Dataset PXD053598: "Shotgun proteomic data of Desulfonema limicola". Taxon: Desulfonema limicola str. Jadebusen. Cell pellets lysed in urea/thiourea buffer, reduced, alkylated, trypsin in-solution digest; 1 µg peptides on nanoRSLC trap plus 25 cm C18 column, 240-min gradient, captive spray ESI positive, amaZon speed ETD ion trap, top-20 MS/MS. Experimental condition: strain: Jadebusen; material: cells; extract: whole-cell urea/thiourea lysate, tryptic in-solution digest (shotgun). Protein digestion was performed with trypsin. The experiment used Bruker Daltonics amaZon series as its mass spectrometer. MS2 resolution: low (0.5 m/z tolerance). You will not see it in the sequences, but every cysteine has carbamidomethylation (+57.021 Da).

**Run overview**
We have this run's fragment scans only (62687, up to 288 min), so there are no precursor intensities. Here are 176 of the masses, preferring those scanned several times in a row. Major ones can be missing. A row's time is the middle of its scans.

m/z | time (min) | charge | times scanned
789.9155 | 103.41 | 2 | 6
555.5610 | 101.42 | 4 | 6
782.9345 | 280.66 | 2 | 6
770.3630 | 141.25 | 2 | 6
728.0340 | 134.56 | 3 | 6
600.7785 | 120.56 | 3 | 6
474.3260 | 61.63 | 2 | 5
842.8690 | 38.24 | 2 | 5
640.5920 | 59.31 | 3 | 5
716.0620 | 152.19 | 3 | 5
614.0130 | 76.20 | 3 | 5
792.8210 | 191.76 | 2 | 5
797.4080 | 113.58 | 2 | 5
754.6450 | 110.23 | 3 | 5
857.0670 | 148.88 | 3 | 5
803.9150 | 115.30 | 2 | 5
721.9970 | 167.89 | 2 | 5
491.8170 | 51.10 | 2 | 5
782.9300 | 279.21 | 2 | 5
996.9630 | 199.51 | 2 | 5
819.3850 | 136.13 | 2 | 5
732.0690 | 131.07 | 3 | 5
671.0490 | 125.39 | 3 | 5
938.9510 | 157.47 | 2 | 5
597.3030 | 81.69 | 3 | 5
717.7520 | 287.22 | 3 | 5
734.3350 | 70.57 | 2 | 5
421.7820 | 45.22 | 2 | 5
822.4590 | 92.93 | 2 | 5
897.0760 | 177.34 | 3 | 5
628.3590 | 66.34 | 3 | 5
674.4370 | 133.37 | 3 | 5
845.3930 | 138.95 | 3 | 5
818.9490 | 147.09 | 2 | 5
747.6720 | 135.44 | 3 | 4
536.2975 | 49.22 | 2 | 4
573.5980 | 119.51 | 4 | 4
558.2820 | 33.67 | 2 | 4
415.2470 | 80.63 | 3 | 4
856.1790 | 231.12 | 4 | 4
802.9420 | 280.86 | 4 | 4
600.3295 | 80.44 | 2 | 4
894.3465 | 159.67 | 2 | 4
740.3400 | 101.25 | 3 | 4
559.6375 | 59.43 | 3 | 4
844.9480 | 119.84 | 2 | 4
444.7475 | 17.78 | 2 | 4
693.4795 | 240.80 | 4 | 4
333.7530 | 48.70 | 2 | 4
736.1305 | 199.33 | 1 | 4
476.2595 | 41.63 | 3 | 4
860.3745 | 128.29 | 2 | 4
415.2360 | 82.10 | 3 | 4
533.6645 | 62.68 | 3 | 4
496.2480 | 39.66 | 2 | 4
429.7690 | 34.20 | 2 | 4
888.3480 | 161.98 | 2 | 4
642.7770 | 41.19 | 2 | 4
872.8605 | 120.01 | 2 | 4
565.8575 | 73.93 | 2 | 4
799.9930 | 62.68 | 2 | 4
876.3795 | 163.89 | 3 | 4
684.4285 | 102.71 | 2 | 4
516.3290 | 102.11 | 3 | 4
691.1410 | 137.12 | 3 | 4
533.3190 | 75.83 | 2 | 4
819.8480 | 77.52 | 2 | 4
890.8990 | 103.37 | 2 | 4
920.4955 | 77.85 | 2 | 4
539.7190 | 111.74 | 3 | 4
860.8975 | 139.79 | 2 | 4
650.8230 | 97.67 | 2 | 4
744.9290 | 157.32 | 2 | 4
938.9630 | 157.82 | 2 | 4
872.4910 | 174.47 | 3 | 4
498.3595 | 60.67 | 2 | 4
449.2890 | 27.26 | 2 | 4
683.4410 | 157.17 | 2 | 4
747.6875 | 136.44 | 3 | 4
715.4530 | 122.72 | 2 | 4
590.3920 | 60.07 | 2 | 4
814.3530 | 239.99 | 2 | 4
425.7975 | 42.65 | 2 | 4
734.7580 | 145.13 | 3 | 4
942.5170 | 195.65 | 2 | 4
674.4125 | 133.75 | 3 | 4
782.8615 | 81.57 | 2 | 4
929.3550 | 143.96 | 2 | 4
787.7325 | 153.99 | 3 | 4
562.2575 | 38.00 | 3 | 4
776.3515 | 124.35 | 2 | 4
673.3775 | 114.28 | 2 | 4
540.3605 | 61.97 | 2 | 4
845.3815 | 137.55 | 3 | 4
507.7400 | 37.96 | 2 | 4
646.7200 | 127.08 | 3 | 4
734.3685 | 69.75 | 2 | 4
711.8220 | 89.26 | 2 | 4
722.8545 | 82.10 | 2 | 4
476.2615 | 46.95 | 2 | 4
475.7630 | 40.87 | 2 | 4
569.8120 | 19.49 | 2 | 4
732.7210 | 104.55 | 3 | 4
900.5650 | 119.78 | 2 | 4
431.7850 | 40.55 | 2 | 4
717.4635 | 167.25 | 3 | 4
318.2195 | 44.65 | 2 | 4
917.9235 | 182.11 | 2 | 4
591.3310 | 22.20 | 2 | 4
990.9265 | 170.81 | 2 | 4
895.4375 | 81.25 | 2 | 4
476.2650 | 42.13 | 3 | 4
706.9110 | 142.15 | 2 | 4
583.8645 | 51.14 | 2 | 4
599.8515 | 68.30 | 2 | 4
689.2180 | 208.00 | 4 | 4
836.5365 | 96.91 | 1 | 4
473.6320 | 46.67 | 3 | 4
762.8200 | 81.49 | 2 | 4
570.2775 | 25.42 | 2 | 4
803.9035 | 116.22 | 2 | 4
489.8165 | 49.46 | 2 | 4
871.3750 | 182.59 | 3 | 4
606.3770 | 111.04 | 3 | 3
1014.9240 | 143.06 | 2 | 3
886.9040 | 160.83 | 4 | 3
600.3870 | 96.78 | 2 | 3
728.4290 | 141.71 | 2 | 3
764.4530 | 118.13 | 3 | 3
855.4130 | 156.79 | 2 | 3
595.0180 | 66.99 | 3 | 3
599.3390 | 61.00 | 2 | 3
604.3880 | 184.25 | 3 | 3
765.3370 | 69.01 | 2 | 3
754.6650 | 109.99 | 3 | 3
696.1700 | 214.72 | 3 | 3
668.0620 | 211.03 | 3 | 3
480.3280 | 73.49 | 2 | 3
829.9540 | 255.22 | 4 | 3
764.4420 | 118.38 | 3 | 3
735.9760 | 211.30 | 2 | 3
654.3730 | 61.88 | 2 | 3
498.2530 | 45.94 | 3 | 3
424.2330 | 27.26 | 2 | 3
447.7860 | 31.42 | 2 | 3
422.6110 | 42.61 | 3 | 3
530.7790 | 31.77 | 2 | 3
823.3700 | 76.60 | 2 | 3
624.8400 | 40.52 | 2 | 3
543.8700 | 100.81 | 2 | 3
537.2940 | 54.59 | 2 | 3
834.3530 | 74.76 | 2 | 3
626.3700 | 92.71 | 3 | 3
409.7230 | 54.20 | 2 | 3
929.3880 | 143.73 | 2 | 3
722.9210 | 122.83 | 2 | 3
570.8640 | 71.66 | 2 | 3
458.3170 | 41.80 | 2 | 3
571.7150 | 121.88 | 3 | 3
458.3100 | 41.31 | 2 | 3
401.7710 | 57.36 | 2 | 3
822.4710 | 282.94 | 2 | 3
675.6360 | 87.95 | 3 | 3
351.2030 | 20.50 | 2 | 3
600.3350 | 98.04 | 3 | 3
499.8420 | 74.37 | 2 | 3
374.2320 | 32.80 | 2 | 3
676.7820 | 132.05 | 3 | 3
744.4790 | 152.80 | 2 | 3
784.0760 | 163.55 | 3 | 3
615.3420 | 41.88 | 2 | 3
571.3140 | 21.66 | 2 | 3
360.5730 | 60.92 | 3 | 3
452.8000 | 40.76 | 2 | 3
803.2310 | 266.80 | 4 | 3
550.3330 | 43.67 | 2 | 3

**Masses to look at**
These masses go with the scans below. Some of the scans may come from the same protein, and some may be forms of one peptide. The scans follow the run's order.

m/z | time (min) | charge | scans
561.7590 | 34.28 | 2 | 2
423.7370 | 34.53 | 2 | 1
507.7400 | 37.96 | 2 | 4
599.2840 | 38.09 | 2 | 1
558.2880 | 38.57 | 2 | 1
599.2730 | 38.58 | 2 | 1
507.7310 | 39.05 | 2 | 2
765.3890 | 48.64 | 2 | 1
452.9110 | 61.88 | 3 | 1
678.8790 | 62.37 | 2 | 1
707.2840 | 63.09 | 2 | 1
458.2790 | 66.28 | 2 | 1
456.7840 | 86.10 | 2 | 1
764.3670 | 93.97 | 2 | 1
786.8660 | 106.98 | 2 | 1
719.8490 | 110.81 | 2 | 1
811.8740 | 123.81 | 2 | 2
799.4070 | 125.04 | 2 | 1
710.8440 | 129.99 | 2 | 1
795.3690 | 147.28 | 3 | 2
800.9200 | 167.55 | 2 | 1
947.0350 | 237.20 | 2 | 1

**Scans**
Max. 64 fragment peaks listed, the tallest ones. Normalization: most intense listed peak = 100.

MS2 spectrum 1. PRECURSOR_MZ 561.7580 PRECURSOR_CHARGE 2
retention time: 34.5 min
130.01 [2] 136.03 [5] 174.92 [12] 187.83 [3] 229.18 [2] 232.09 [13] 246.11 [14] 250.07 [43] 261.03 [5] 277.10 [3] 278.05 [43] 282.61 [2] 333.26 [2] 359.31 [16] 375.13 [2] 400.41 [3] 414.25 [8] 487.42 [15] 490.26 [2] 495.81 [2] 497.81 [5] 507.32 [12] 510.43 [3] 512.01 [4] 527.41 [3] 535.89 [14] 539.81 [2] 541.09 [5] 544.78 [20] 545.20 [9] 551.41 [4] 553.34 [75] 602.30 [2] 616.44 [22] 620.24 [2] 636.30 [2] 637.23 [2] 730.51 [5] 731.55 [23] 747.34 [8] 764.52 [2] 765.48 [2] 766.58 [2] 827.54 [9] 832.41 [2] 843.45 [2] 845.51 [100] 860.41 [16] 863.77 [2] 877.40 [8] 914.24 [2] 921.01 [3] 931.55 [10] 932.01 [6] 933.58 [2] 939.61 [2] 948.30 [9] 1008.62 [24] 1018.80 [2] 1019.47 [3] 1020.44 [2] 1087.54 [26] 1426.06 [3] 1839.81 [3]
Assignment: NYNDEQLAR
Match probability: 99%
Also possible: none in contention
Peak assignments: Imm-Y 136.03, y1 174.92, y2-NH3 229.18, y2 246.11, a2 250.07, b2-NH3 261.03, b2 278.05, y3 359.31, b3-NH3 375.13, y7-H2O++ 414.25, y4 487.42, b4-NH3 490.26, b4 507.32, y5 616.44, b5 636.30, y6 731.55, b6-NH3 747.34, b6 764.52, y7-H2O 827.54, y7 845.51, b7-NH3 860.41, b7 877.40, b8-NH3 931.55, b8 948.30, y8 1008.62

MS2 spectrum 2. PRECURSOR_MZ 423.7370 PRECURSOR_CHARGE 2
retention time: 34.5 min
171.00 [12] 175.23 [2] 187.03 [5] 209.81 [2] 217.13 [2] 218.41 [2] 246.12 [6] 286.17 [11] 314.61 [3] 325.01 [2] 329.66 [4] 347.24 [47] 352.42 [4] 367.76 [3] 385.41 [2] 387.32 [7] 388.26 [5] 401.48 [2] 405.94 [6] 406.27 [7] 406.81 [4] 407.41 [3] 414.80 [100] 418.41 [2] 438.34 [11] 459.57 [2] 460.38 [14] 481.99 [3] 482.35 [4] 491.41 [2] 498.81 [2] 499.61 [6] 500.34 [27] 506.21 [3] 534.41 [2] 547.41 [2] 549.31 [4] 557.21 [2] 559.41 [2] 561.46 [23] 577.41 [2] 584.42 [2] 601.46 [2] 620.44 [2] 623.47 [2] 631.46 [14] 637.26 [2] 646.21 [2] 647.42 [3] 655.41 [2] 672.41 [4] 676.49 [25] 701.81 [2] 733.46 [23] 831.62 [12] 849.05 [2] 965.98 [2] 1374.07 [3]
Assignment: IGDTITAR
Match probability: 99%
Also possible: none in contention
Peak assignments: b2 171.00, y1 175.23, y2 246.12, b3 286.17, y3 347.24, b4 387.32, prec-H2O++ 414.80, y4 460.38, b5-H2O 482.35, b5 500.34, y5 561.46, b6 601.46, b7-NH3 655.41, b7 672.41, y6 676.49, y7 733.46

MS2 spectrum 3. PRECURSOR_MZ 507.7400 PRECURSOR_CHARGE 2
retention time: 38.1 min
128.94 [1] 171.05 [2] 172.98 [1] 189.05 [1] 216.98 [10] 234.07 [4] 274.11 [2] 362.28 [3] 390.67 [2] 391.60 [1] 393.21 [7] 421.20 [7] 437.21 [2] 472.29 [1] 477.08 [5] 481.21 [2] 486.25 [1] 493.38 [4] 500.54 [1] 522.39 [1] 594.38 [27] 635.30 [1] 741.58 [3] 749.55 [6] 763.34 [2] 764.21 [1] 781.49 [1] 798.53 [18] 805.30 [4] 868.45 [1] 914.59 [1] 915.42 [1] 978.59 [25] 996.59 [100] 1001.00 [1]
Assignment: TDGFTMQSK
Match probability: 99%
Also possible: none in contention
Peak assignments: b2 216.98, y2 234.07, y3 362.28, y7-H2O++ 390.67, a4 393.21, b4 421.20, y4 493.38, y5 594.38, y6 741.58, y7 798.53, b8 868.45

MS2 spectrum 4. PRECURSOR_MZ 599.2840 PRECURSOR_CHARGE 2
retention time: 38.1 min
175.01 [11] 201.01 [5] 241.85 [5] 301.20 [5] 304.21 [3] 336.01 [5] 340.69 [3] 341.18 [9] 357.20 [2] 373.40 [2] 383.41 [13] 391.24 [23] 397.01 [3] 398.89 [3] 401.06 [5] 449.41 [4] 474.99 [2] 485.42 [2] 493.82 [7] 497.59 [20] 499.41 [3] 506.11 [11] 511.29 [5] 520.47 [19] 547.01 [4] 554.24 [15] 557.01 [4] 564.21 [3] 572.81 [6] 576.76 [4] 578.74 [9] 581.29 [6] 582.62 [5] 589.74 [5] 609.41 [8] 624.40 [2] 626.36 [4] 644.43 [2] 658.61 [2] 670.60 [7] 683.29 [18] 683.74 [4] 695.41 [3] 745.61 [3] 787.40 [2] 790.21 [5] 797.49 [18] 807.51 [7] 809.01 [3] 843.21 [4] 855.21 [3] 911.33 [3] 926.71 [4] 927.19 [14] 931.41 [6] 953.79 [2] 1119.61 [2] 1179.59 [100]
Assignment: ASIENEYSER
Match probability: 99%
Also possible: none in contention
Peak assignments: y1 175.01, y2 304.21, b4-H2O 383.41, y3 391.24, b4 401.06, y8++ 520.47, y4 554.24, b6-H2O 626.36, b6 644.43, y5 683.29, b7-NH3 790.21, y6 797.49, b7 807.51

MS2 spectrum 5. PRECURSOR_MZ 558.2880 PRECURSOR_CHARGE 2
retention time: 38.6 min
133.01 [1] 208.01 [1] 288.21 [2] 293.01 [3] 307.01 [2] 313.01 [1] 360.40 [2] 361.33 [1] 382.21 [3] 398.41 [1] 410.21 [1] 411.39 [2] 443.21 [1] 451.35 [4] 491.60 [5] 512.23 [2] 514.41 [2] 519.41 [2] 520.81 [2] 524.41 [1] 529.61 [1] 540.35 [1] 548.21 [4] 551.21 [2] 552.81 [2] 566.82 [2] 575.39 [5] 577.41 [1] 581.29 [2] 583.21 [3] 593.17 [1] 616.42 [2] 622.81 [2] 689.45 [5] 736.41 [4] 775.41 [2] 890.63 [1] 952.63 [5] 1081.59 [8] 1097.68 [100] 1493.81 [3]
Assignment: QPSGGPTMNVK
Match probability: 90%
Also possible: none in contention
Peak assignments: y3 360.40, y4 491.60, b6 524.41, y5-NH3 575.39, y6 689.45, b10-NH3 952.63

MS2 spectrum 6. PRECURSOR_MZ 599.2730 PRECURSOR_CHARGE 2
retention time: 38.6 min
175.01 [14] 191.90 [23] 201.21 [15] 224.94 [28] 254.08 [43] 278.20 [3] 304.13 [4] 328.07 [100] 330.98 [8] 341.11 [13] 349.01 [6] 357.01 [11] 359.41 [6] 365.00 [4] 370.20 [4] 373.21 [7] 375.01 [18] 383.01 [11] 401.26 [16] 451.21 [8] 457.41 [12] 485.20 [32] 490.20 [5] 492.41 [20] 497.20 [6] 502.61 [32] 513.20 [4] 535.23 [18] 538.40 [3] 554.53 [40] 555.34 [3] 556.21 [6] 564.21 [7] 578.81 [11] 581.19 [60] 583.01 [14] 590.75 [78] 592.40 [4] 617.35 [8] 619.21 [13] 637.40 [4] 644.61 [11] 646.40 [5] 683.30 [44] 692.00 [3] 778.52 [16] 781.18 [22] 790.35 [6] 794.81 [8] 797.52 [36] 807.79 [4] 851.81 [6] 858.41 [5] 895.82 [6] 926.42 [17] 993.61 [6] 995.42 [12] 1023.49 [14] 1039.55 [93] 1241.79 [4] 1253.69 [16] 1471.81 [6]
The same precursor as scan 4 and at about the same time. Recurring here: scan 4's b4, y1, y2, y5 and y6.
Assignment: ASIENEYSER
Match probability: 99%
Also possible: none in contention
Peak assignments: y1 175.01, b3-H2O 254.08, y2 304.13, b4 401.26, b5-H2O 497.20, prec-H2O++ 590.75, y5 683.30, b7-NH3 790.35, y6 797.52, y7 926.42, b9 1023.49, y8 1039.55

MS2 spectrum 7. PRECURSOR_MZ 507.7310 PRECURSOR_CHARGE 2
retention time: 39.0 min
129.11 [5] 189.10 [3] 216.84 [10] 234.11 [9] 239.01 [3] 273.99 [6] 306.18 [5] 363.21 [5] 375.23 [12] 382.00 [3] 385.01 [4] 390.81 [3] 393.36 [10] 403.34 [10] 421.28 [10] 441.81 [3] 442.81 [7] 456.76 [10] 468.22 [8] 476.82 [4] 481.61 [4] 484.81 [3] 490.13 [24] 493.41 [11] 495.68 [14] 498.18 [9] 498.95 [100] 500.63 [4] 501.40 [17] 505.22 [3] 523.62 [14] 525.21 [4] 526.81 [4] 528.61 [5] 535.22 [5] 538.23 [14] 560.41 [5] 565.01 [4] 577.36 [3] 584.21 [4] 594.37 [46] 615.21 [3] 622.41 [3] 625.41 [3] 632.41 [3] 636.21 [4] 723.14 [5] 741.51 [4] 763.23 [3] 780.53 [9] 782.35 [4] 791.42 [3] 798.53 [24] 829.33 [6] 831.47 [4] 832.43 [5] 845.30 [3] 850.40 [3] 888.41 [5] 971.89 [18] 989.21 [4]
The same precursor as scan 3. Recurring here: scan 3's b4, y2, y4, y5, y6 and y7.
Assignment: TDGFTMQSK
Match probability: 99%
Also possible: none in contention
Peak assignments: y1-H2O 129.11, a2 189.10, y2 234.11, b4-H2O 403.34, b4 421.28, y4 493.41, prec-H2O++ 498.95, y5-NH3 577.36, y5 594.37, y6 741.51, b7-H2O 763.23, y7-H2O 780.53, y7 798.53, b8-H2O 850.40

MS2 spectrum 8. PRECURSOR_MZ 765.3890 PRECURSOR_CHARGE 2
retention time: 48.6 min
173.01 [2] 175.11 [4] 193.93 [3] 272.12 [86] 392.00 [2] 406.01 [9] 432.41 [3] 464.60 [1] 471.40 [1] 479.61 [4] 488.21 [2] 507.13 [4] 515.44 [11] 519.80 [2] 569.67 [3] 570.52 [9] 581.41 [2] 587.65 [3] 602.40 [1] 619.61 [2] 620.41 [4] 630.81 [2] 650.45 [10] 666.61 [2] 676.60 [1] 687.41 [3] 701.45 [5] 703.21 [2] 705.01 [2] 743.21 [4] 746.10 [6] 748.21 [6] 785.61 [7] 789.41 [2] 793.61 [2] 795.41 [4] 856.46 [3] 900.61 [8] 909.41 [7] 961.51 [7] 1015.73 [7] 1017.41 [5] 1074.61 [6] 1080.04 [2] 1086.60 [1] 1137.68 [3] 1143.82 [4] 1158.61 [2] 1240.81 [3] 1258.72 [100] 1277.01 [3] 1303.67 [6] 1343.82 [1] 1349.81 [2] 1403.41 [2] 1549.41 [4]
Assignment: KVEVISEDDAGDPR
Match probability: 99%
Also possible: none in contention
Peak assignments: y1 175.11, y2 272.12, y5 515.44, y11++ 587.65, y13++ 701.45, b7 785.61, y8-H2O 856.46, b8 900.61, y9 961.51, b9 1015.73, y10 1074.61, b10 1086.60, b11 1143.82, b12-H2O 1240.81, b12 1258.72

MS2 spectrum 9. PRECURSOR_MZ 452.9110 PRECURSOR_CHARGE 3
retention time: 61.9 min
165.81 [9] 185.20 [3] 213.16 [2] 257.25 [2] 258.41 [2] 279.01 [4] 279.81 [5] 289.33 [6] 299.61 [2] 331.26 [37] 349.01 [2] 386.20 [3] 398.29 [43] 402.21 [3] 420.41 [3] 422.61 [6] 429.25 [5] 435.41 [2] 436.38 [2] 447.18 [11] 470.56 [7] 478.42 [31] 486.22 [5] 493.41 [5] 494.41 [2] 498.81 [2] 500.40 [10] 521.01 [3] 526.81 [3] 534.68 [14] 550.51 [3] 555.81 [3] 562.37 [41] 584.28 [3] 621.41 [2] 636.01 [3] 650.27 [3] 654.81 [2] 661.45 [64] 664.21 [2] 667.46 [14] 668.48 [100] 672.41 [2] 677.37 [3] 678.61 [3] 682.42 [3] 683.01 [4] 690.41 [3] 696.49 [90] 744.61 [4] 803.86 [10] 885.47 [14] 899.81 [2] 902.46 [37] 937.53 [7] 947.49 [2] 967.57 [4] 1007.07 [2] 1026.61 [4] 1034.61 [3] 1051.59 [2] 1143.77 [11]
Assignment: KSGINPVVCINR
Match probability: 99%
Also possible: none in contention
Peak assignments: y2 289.33, y5++ 331.26, b4 386.20, b8++ 398.29, y3 402.21, y7++ 429.25, prec-H2O+++ 447.18, b9++ 478.42, b5 500.40, b10++ or y9-NH3++ 534.68, y4 562.37, y5 661.45, b7 696.49, b9-H2O 937.53

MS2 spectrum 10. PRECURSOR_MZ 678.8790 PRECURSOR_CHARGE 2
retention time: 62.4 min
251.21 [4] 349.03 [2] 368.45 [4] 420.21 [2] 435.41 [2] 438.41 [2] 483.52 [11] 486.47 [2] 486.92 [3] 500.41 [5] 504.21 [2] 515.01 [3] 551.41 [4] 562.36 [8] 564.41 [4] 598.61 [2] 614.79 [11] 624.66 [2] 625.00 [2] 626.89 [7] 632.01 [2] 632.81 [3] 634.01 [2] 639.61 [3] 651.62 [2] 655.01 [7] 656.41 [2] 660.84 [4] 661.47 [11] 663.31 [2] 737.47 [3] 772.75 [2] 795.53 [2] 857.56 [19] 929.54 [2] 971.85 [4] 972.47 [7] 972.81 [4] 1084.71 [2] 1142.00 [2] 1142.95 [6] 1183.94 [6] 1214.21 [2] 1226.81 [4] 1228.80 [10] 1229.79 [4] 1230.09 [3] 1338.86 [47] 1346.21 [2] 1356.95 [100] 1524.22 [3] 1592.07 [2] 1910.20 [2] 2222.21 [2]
Same neutral mass as scan 9, in a different charge state and at about the same time. The peaks in common include scan 9's b5, y4 and y5.
Assignment: KSGINPVVCINR
Match probability: 99%
Also possible: none in contention
Peak assignments: b4-H2O 368.45, b5-NH3 483.52, y8++ 486.47, b5 500.41, y4 562.36, y11++ 614.79, y5 661.47, b8 795.53, y7 857.56, y9 1084.71, y11 1228.80, y11 isotope 1229.79

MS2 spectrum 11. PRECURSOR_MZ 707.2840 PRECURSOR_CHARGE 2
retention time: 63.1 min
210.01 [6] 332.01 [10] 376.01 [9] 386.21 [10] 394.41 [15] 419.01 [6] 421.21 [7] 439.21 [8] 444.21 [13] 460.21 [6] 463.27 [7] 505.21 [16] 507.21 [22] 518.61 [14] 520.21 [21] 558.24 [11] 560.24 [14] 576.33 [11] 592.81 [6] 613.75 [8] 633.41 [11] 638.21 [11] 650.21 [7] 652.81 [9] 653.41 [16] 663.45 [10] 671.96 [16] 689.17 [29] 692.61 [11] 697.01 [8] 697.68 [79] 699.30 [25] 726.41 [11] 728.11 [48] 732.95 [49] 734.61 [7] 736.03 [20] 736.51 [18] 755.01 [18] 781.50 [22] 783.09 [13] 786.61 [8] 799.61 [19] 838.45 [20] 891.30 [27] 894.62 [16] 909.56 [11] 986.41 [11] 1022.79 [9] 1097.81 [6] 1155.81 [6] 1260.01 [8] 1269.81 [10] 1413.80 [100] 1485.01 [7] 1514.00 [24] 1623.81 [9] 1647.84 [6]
Assignment: MEMIAGGGCDMNK
Match probability: 85%
Also possible: anything else 15%
Peak assignments: b4 505.21, y4 507.21, b5-H2O 558.24, b5 576.33, b6 633.41, y5-NH3 650.21, y7 781.50, y8 838.45, y9-H2O 891.30, y9 909.56

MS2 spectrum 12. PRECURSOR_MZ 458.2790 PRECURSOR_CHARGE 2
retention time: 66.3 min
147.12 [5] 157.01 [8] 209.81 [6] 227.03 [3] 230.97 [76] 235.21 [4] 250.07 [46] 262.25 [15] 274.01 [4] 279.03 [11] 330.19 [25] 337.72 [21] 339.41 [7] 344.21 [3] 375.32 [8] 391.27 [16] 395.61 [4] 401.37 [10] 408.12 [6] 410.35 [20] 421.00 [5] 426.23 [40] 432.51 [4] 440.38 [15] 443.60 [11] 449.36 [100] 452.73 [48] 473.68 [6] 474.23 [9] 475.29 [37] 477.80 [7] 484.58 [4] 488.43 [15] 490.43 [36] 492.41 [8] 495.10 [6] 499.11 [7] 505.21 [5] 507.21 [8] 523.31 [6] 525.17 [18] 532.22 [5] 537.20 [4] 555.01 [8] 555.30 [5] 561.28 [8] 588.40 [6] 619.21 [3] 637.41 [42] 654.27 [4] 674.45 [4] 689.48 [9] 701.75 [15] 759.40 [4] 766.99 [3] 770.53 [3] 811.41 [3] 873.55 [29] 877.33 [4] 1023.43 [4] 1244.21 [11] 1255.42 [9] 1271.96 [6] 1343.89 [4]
Assignment: LIKAVEDK
Match probability: 99%
Also possible: none in contention
Peak assignments: y1 147.12, y2 262.25, y3 391.27, b4 426.23, prec-H2O++ 449.36, y4 490.43, y5 561.28, b6-NH3 637.41, y6 689.48

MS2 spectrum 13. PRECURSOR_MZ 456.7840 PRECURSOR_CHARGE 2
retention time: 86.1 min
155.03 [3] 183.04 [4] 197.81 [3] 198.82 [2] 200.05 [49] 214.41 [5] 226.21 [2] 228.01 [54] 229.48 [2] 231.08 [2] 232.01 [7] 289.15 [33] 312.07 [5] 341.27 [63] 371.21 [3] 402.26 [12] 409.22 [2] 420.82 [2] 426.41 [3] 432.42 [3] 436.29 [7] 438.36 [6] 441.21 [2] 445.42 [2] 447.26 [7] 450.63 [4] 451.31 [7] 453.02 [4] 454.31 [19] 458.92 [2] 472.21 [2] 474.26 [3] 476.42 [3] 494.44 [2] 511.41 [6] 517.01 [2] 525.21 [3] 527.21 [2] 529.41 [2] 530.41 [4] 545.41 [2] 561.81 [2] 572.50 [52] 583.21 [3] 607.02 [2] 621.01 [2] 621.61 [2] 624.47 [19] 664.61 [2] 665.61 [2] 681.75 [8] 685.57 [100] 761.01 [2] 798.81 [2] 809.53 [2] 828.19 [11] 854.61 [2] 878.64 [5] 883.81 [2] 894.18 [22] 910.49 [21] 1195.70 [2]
Assignment: NIIIGIGGR
Match probability: 99%
Also possible: none in contention
Peak assignments: a2 200.05, b2 228.01, y2 232.01, y3 289.15, b3 341.27, y4 402.26, a4 426.41, b4-H2O 436.29, b4 454.31, b5-NH3 494.44, b5 511.41, y6 572.50, b6 624.47, b7 681.75, y7 685.57

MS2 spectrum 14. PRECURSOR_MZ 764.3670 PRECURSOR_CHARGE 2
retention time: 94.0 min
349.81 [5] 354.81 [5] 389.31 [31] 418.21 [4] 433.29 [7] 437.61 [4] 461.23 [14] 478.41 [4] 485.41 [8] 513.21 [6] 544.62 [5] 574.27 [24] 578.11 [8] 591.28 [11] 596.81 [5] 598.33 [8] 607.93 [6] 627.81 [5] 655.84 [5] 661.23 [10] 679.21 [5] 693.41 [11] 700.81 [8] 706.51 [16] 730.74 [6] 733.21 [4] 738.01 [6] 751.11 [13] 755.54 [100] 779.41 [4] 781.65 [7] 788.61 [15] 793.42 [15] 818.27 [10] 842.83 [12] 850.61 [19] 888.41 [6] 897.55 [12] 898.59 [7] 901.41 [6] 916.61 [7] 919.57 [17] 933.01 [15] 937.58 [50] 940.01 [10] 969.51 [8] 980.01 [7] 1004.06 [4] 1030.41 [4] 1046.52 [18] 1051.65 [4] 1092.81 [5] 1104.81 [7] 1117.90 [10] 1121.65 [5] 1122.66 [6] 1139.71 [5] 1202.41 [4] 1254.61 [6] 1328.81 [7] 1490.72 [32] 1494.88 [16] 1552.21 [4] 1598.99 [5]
Assignment: QADYISGSFGLNQK
Match probability: 99%
Also possible: none in contention
Peak assignments: y3 389.31, b4-NH3 461.23, b4 478.41, y4-NH3 485.41, b5-NH3 574.27, b5 591.28, y11-H2O++ 598.33, b6-NH3 661.23, y6 706.51, prec-H2O++ 755.54, y7 793.42, y8 850.61, y9-H2O 919.57, y9 937.58, b9 969.51, b11-H2O 1121.65, b11-NH3 1122.66, b11 1139.71, y12 1328.81

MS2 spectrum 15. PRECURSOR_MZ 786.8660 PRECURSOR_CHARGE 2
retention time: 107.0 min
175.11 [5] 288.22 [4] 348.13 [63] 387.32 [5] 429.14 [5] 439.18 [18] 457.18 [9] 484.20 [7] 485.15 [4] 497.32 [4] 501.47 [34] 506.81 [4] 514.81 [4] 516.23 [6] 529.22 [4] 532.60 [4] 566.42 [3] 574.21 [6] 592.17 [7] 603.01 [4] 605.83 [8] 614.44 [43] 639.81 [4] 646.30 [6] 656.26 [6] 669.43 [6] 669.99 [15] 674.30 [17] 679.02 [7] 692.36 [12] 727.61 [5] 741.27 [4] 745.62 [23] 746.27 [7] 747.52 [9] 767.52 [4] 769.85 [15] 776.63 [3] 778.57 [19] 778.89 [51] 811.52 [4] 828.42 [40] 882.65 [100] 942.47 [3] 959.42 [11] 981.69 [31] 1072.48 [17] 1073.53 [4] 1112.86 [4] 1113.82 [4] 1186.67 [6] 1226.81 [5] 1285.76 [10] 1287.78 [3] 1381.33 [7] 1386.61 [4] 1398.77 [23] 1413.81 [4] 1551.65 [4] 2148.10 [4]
Assignment: GCENMVHMINVIR
Match probability: 98%
Also possible: none in contention
Peak assignments: y1 175.11, y2 288.22, y3 387.32, y4 501.47, b5-H2O 574.21, b5 592.17, y5 614.44, y11-H2O++ 669.43, b6-NH3 674.30, y6-H2O 727.61, y6 745.62, b7-NH3 811.52, b7 828.42, y7 882.65, b8-NH3 942.47, b8 959.42, y8 981.69, b9 1072.48, b9 isotope 1073.53, y9 1112.86, b10 1186.67, y10 1226.81, b11 1285.76, b12 1398.77

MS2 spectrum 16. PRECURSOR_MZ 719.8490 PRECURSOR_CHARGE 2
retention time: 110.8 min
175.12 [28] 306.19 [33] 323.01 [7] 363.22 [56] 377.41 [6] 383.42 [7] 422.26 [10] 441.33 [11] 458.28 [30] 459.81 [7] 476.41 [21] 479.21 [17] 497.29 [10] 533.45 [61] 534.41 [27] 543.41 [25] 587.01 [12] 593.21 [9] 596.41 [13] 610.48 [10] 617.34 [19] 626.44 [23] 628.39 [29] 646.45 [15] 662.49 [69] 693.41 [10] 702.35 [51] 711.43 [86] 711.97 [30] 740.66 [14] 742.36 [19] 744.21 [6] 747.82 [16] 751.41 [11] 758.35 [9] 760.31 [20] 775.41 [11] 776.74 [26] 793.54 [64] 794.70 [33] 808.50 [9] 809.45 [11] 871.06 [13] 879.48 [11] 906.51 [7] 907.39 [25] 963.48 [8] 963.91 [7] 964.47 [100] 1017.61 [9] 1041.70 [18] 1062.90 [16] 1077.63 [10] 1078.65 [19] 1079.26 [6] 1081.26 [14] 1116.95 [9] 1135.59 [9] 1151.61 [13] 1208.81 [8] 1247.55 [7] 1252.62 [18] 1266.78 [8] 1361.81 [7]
Assignment: STTSVGLMEGLGMR
Match probability: 99%
Also possible: none in contention
Peak assignments: y1 175.12, y2 306.19, y3 363.22, b4 377.41, b5-H2O 458.28, y4 or b5 476.41, y5 533.45, y5 isotope 534.41, b7-H2O 628.39, b7 646.45, y6 662.49, y7 793.54, y7 isotope 794.70

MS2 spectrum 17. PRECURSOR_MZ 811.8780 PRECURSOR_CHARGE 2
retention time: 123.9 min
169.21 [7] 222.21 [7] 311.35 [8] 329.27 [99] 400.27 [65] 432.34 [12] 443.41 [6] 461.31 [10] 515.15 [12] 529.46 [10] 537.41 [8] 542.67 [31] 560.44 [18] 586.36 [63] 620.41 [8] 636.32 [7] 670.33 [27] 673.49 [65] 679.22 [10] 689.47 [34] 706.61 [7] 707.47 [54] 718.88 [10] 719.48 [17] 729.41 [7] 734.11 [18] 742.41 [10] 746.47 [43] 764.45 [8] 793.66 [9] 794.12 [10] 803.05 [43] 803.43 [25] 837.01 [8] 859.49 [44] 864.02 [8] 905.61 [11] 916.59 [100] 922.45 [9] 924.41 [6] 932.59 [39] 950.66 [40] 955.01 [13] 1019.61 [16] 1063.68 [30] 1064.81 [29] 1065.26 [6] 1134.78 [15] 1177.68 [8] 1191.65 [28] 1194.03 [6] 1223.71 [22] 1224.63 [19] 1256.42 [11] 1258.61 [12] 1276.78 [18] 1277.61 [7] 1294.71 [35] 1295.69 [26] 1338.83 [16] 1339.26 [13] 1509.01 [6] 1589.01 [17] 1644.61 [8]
Assignment: VGGAFGAFGWSGEAPGR
Match probability: 99%
Also possible: none in contention
Peak assignments: y3-H2O 311.35, y3 329.27, y4 400.27, b5 432.34, a6 461.31, y5 529.46, b7 560.44, y6 586.36, y7 673.49, b8-H2O 689.47, b8 707.47, y15++ 734.11, b9-H2O 746.47, b9 764.45, prec-H2O++ 803.05, y8 859.49, y9 916.59, b10-H2O 932.59, b10 950.66, b11-H2O 1019.61, y10 1063.68, y11 1134.78, y12 1191.65, b13 1223.71, b13 isotope 1224.63, b14-H2O 1276.78, b14-H2O isotope 1277.61, b14 1294.71, b14 isotope 1295.69, y13 1338.83

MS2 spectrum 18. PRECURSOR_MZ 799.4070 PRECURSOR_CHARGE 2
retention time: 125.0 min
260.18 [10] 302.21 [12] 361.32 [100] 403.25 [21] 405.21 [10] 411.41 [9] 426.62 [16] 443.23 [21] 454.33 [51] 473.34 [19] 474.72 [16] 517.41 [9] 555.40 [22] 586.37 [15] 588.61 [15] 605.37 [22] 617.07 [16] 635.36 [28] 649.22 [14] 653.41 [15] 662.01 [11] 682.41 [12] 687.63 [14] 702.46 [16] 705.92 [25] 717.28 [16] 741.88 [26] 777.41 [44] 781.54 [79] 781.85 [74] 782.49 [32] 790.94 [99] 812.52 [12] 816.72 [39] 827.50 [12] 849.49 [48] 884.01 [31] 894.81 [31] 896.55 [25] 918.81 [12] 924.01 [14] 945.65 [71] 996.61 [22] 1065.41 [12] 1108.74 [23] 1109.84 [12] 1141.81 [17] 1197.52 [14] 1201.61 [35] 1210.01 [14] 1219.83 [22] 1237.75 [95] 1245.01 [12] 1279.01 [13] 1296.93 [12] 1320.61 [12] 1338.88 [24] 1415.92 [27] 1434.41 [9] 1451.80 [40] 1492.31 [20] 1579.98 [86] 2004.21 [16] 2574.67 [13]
Assignment: STISTYENDLITLK
Match probability: 99%
Also possible: none in contention
Peak assignments: y2 260.18, b3 302.21, y3 361.32, y8++ or b5-NH3 473.34, y10++ 605.37, b6-H2O 635.36, y11++ 649.22, b6 653.41, y6 702.46, y7 816.72, b8 896.55, y8 945.65, y9 1108.74, y9 isotope 1109.84, b11-H2O 1219.83, b11 1237.75, y11 1296.93, b12 1338.88, b13 1451.80

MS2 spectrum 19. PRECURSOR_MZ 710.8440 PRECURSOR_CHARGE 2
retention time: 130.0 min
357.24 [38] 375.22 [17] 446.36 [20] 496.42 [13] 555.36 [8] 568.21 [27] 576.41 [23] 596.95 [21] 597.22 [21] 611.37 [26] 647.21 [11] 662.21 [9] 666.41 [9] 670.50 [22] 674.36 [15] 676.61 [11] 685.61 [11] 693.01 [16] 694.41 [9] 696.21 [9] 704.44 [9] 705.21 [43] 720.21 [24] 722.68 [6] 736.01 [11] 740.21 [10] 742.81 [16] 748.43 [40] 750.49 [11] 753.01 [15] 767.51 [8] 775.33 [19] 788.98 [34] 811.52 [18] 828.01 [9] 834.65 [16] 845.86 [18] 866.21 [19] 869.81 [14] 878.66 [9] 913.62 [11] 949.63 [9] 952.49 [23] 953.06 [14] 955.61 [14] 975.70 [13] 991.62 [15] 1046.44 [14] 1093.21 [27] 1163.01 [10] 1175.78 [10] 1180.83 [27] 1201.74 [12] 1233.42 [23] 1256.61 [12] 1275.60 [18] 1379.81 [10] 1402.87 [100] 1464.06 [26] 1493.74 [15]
Assignment: DLQDAMTSLAEVK
Match probability: 90%
Also possible: none in contention
Peak assignments: b3 357.24, y3 375.22, y4 446.36, y11++ 596.95, b6 674.36, b7 775.33, y8 878.66, y9 949.63, b10 1046.44, b12-H2O 1256.61

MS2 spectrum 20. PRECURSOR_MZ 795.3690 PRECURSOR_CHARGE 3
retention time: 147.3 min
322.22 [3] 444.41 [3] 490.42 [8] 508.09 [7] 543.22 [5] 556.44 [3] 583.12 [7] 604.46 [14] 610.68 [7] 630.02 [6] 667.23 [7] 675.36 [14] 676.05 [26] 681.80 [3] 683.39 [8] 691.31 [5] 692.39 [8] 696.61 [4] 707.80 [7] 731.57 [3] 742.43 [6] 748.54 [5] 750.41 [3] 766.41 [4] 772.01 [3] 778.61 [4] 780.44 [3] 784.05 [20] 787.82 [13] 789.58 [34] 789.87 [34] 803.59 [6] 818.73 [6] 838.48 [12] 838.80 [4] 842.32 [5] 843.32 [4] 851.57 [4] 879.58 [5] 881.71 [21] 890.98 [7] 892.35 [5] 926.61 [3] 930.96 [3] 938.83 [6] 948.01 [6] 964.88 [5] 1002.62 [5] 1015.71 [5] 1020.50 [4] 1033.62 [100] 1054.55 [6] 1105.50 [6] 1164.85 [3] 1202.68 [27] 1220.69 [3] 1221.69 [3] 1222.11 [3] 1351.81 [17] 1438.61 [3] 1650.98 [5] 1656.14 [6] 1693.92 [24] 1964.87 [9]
Assignment: FLCPCAGTISLMPGTSSNPAFR
Match probability: 99%
Also possible: none in contention
Peak assignments: y2 322.22, y4 490.42, y11++ 583.12, y5 604.46, y7 778.61, prec-H2O+++ 789.58, y16++ 818.73, b16-H2O++ 838.48, y8 879.58, b17++ 890.98, b18++ 948.01, b9-H2O 1002.62, y10-H2O 1015.71, b9 1020.50, y10 1033.62, b11-H2O 1202.68, b11 1220.69, b11 isotope 1221.69, b12 1351.81, b16 1693.92

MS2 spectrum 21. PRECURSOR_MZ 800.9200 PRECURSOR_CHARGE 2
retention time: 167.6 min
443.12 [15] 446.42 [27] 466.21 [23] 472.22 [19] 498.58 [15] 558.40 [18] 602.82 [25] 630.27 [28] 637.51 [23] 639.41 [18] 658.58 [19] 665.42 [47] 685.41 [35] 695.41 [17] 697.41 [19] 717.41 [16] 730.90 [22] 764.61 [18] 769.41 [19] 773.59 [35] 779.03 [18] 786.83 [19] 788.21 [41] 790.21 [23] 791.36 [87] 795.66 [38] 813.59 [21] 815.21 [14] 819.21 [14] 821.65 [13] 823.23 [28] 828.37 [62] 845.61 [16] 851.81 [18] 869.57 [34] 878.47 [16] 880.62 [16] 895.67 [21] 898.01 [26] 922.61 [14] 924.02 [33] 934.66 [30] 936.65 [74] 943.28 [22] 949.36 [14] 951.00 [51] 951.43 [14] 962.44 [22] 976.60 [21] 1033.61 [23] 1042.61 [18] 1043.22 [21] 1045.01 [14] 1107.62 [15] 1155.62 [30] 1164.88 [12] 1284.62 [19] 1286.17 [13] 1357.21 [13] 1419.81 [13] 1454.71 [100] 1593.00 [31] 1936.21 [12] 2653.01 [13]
Assignment: SSYVDIYDVLEGIK
Match probability: 99%
Also possible: none in contention
Peak assignments: y4 446.42, a6 637.51, y6 658.58, b6 665.42, y7 773.59, b7 828.37, y8 936.65, b8 943.28, b9 1042.61, b10 1155.62, y10 1164.88, b11 1284.62, b13 1454.71

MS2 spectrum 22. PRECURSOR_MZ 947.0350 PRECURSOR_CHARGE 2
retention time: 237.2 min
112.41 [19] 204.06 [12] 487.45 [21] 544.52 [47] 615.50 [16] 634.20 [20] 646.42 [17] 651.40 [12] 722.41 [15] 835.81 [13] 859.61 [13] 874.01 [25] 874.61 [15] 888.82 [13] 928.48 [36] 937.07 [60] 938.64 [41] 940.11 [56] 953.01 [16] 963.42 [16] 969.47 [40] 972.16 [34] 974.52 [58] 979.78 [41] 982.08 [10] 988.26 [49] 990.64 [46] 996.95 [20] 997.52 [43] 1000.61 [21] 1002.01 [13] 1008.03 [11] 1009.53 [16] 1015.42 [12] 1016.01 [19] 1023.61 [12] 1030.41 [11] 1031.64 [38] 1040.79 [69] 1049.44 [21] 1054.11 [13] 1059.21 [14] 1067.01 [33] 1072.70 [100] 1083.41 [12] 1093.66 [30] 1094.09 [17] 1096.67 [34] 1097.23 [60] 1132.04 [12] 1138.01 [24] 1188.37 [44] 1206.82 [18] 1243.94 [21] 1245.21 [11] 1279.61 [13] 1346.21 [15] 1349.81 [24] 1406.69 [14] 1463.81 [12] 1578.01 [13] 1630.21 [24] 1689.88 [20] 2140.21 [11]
Assignment: [Gln->pyro-Glu]-QVVDLLAEELNAAGGLLGK
Match probability: 90%
Also possible: none in contention
Peak assignments: b1 112.41, y2 204.06, y5 487.45, y6 544.52, y7 615.50, b6 651.40, b7 722.41, b9-NH3 963.42, b10 1093.66, b13 1349.81, b14 1406.69, b15 1463.81, b17 1689.88

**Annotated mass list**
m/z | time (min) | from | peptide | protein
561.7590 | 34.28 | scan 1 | NYNDEQLAR | fhs
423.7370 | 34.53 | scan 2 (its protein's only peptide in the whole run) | IGDTITAR | Aldehyde dehydrogenase, MaoC-like (A0A975B8Z5) (rests on one peptide)
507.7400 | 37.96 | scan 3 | TDGFTMQSK | fhs
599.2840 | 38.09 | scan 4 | ASIENEYSER | por
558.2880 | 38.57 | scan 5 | QPSGGPTMNVK | fhs
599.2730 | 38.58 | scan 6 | ASIENEYSER | por
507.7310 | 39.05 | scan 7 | TDGFTMQSK | fhs
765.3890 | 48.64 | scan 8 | KVEVISEDDAGDPR | Leucine-binding domain-containing protein (A0A975BCE6)
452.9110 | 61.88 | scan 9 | KSGINPVVCINR | fhs
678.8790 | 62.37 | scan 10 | KSGINPVVCINR | fhs
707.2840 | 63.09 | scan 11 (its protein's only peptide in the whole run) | MEMIAGGGCDMNK | Iron-sulfur cluster carrier protein (A0A975BBB8) (rests on one peptide)
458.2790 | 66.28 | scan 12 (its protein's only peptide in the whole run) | LIKAVEDK | hutH (rests on one peptide)
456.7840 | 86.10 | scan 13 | NIIIGIGGR | fhs
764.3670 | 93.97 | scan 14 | QADYISGSFGLNQK | Beta-lactamase domain protein (A0A975BBW3)
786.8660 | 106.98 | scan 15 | GCENMVHMINVIR | fhs
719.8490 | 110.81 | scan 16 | STTSVGLMEGLGMR | fhs
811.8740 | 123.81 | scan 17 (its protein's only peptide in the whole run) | VGGAFGAFGWSGEAPGR | Flavodoxin/nitric oxide synthase (A0A975B5H3) (rests on one peptide)
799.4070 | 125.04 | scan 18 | STISTYENDLITLK | PspA/IM30 family protein (A0A975B7Z3)
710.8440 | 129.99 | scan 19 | DLQDAMTSLAEVK | PspA/IM30 family protein (A0A975B7Z3)
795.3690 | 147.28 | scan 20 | FLCPCAGTISLMPGTSSNPAFR | fhs
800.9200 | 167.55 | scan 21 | SSYVDIYDVLEGIK | por
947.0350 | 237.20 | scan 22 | [Gln->pyro-Glu]-QVVDLLAEELNAAGGLLGK | Leucine-binding domain-containing protein (A0A975BCE6)

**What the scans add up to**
- Scans 1, 3, 5, 7, 9, 10, 13, 15, 16 and 20: 8 peptides of Formate--tetrahydrofolate ligase (fhs, A0A975GHH4). These scans cover residues 80-93, 103-113, 161-169, 198-215, 386-410 and 551-572 of its 587 residues.
- Scans 4, 6 and 21: 2 peptides of Pyruvate:ferredoxin oxidoreductase (por, A0A975B863). These scans cover residues 491-504 and 1150-1159 of its 1186 residues.
- Scans 8 and 22: 2 peptides of Leucine-binding domain-containing protein (dnl_52680, A0A975BCE6). These scans cover residues 46-78 of its 373 residues.
- Scans 18 and 19: 2 peptides of PspA/IM30 family protein (dnl_25360, A0A975B7Z3). These scans cover residues 39-51 and 136-149 of its 234 residues.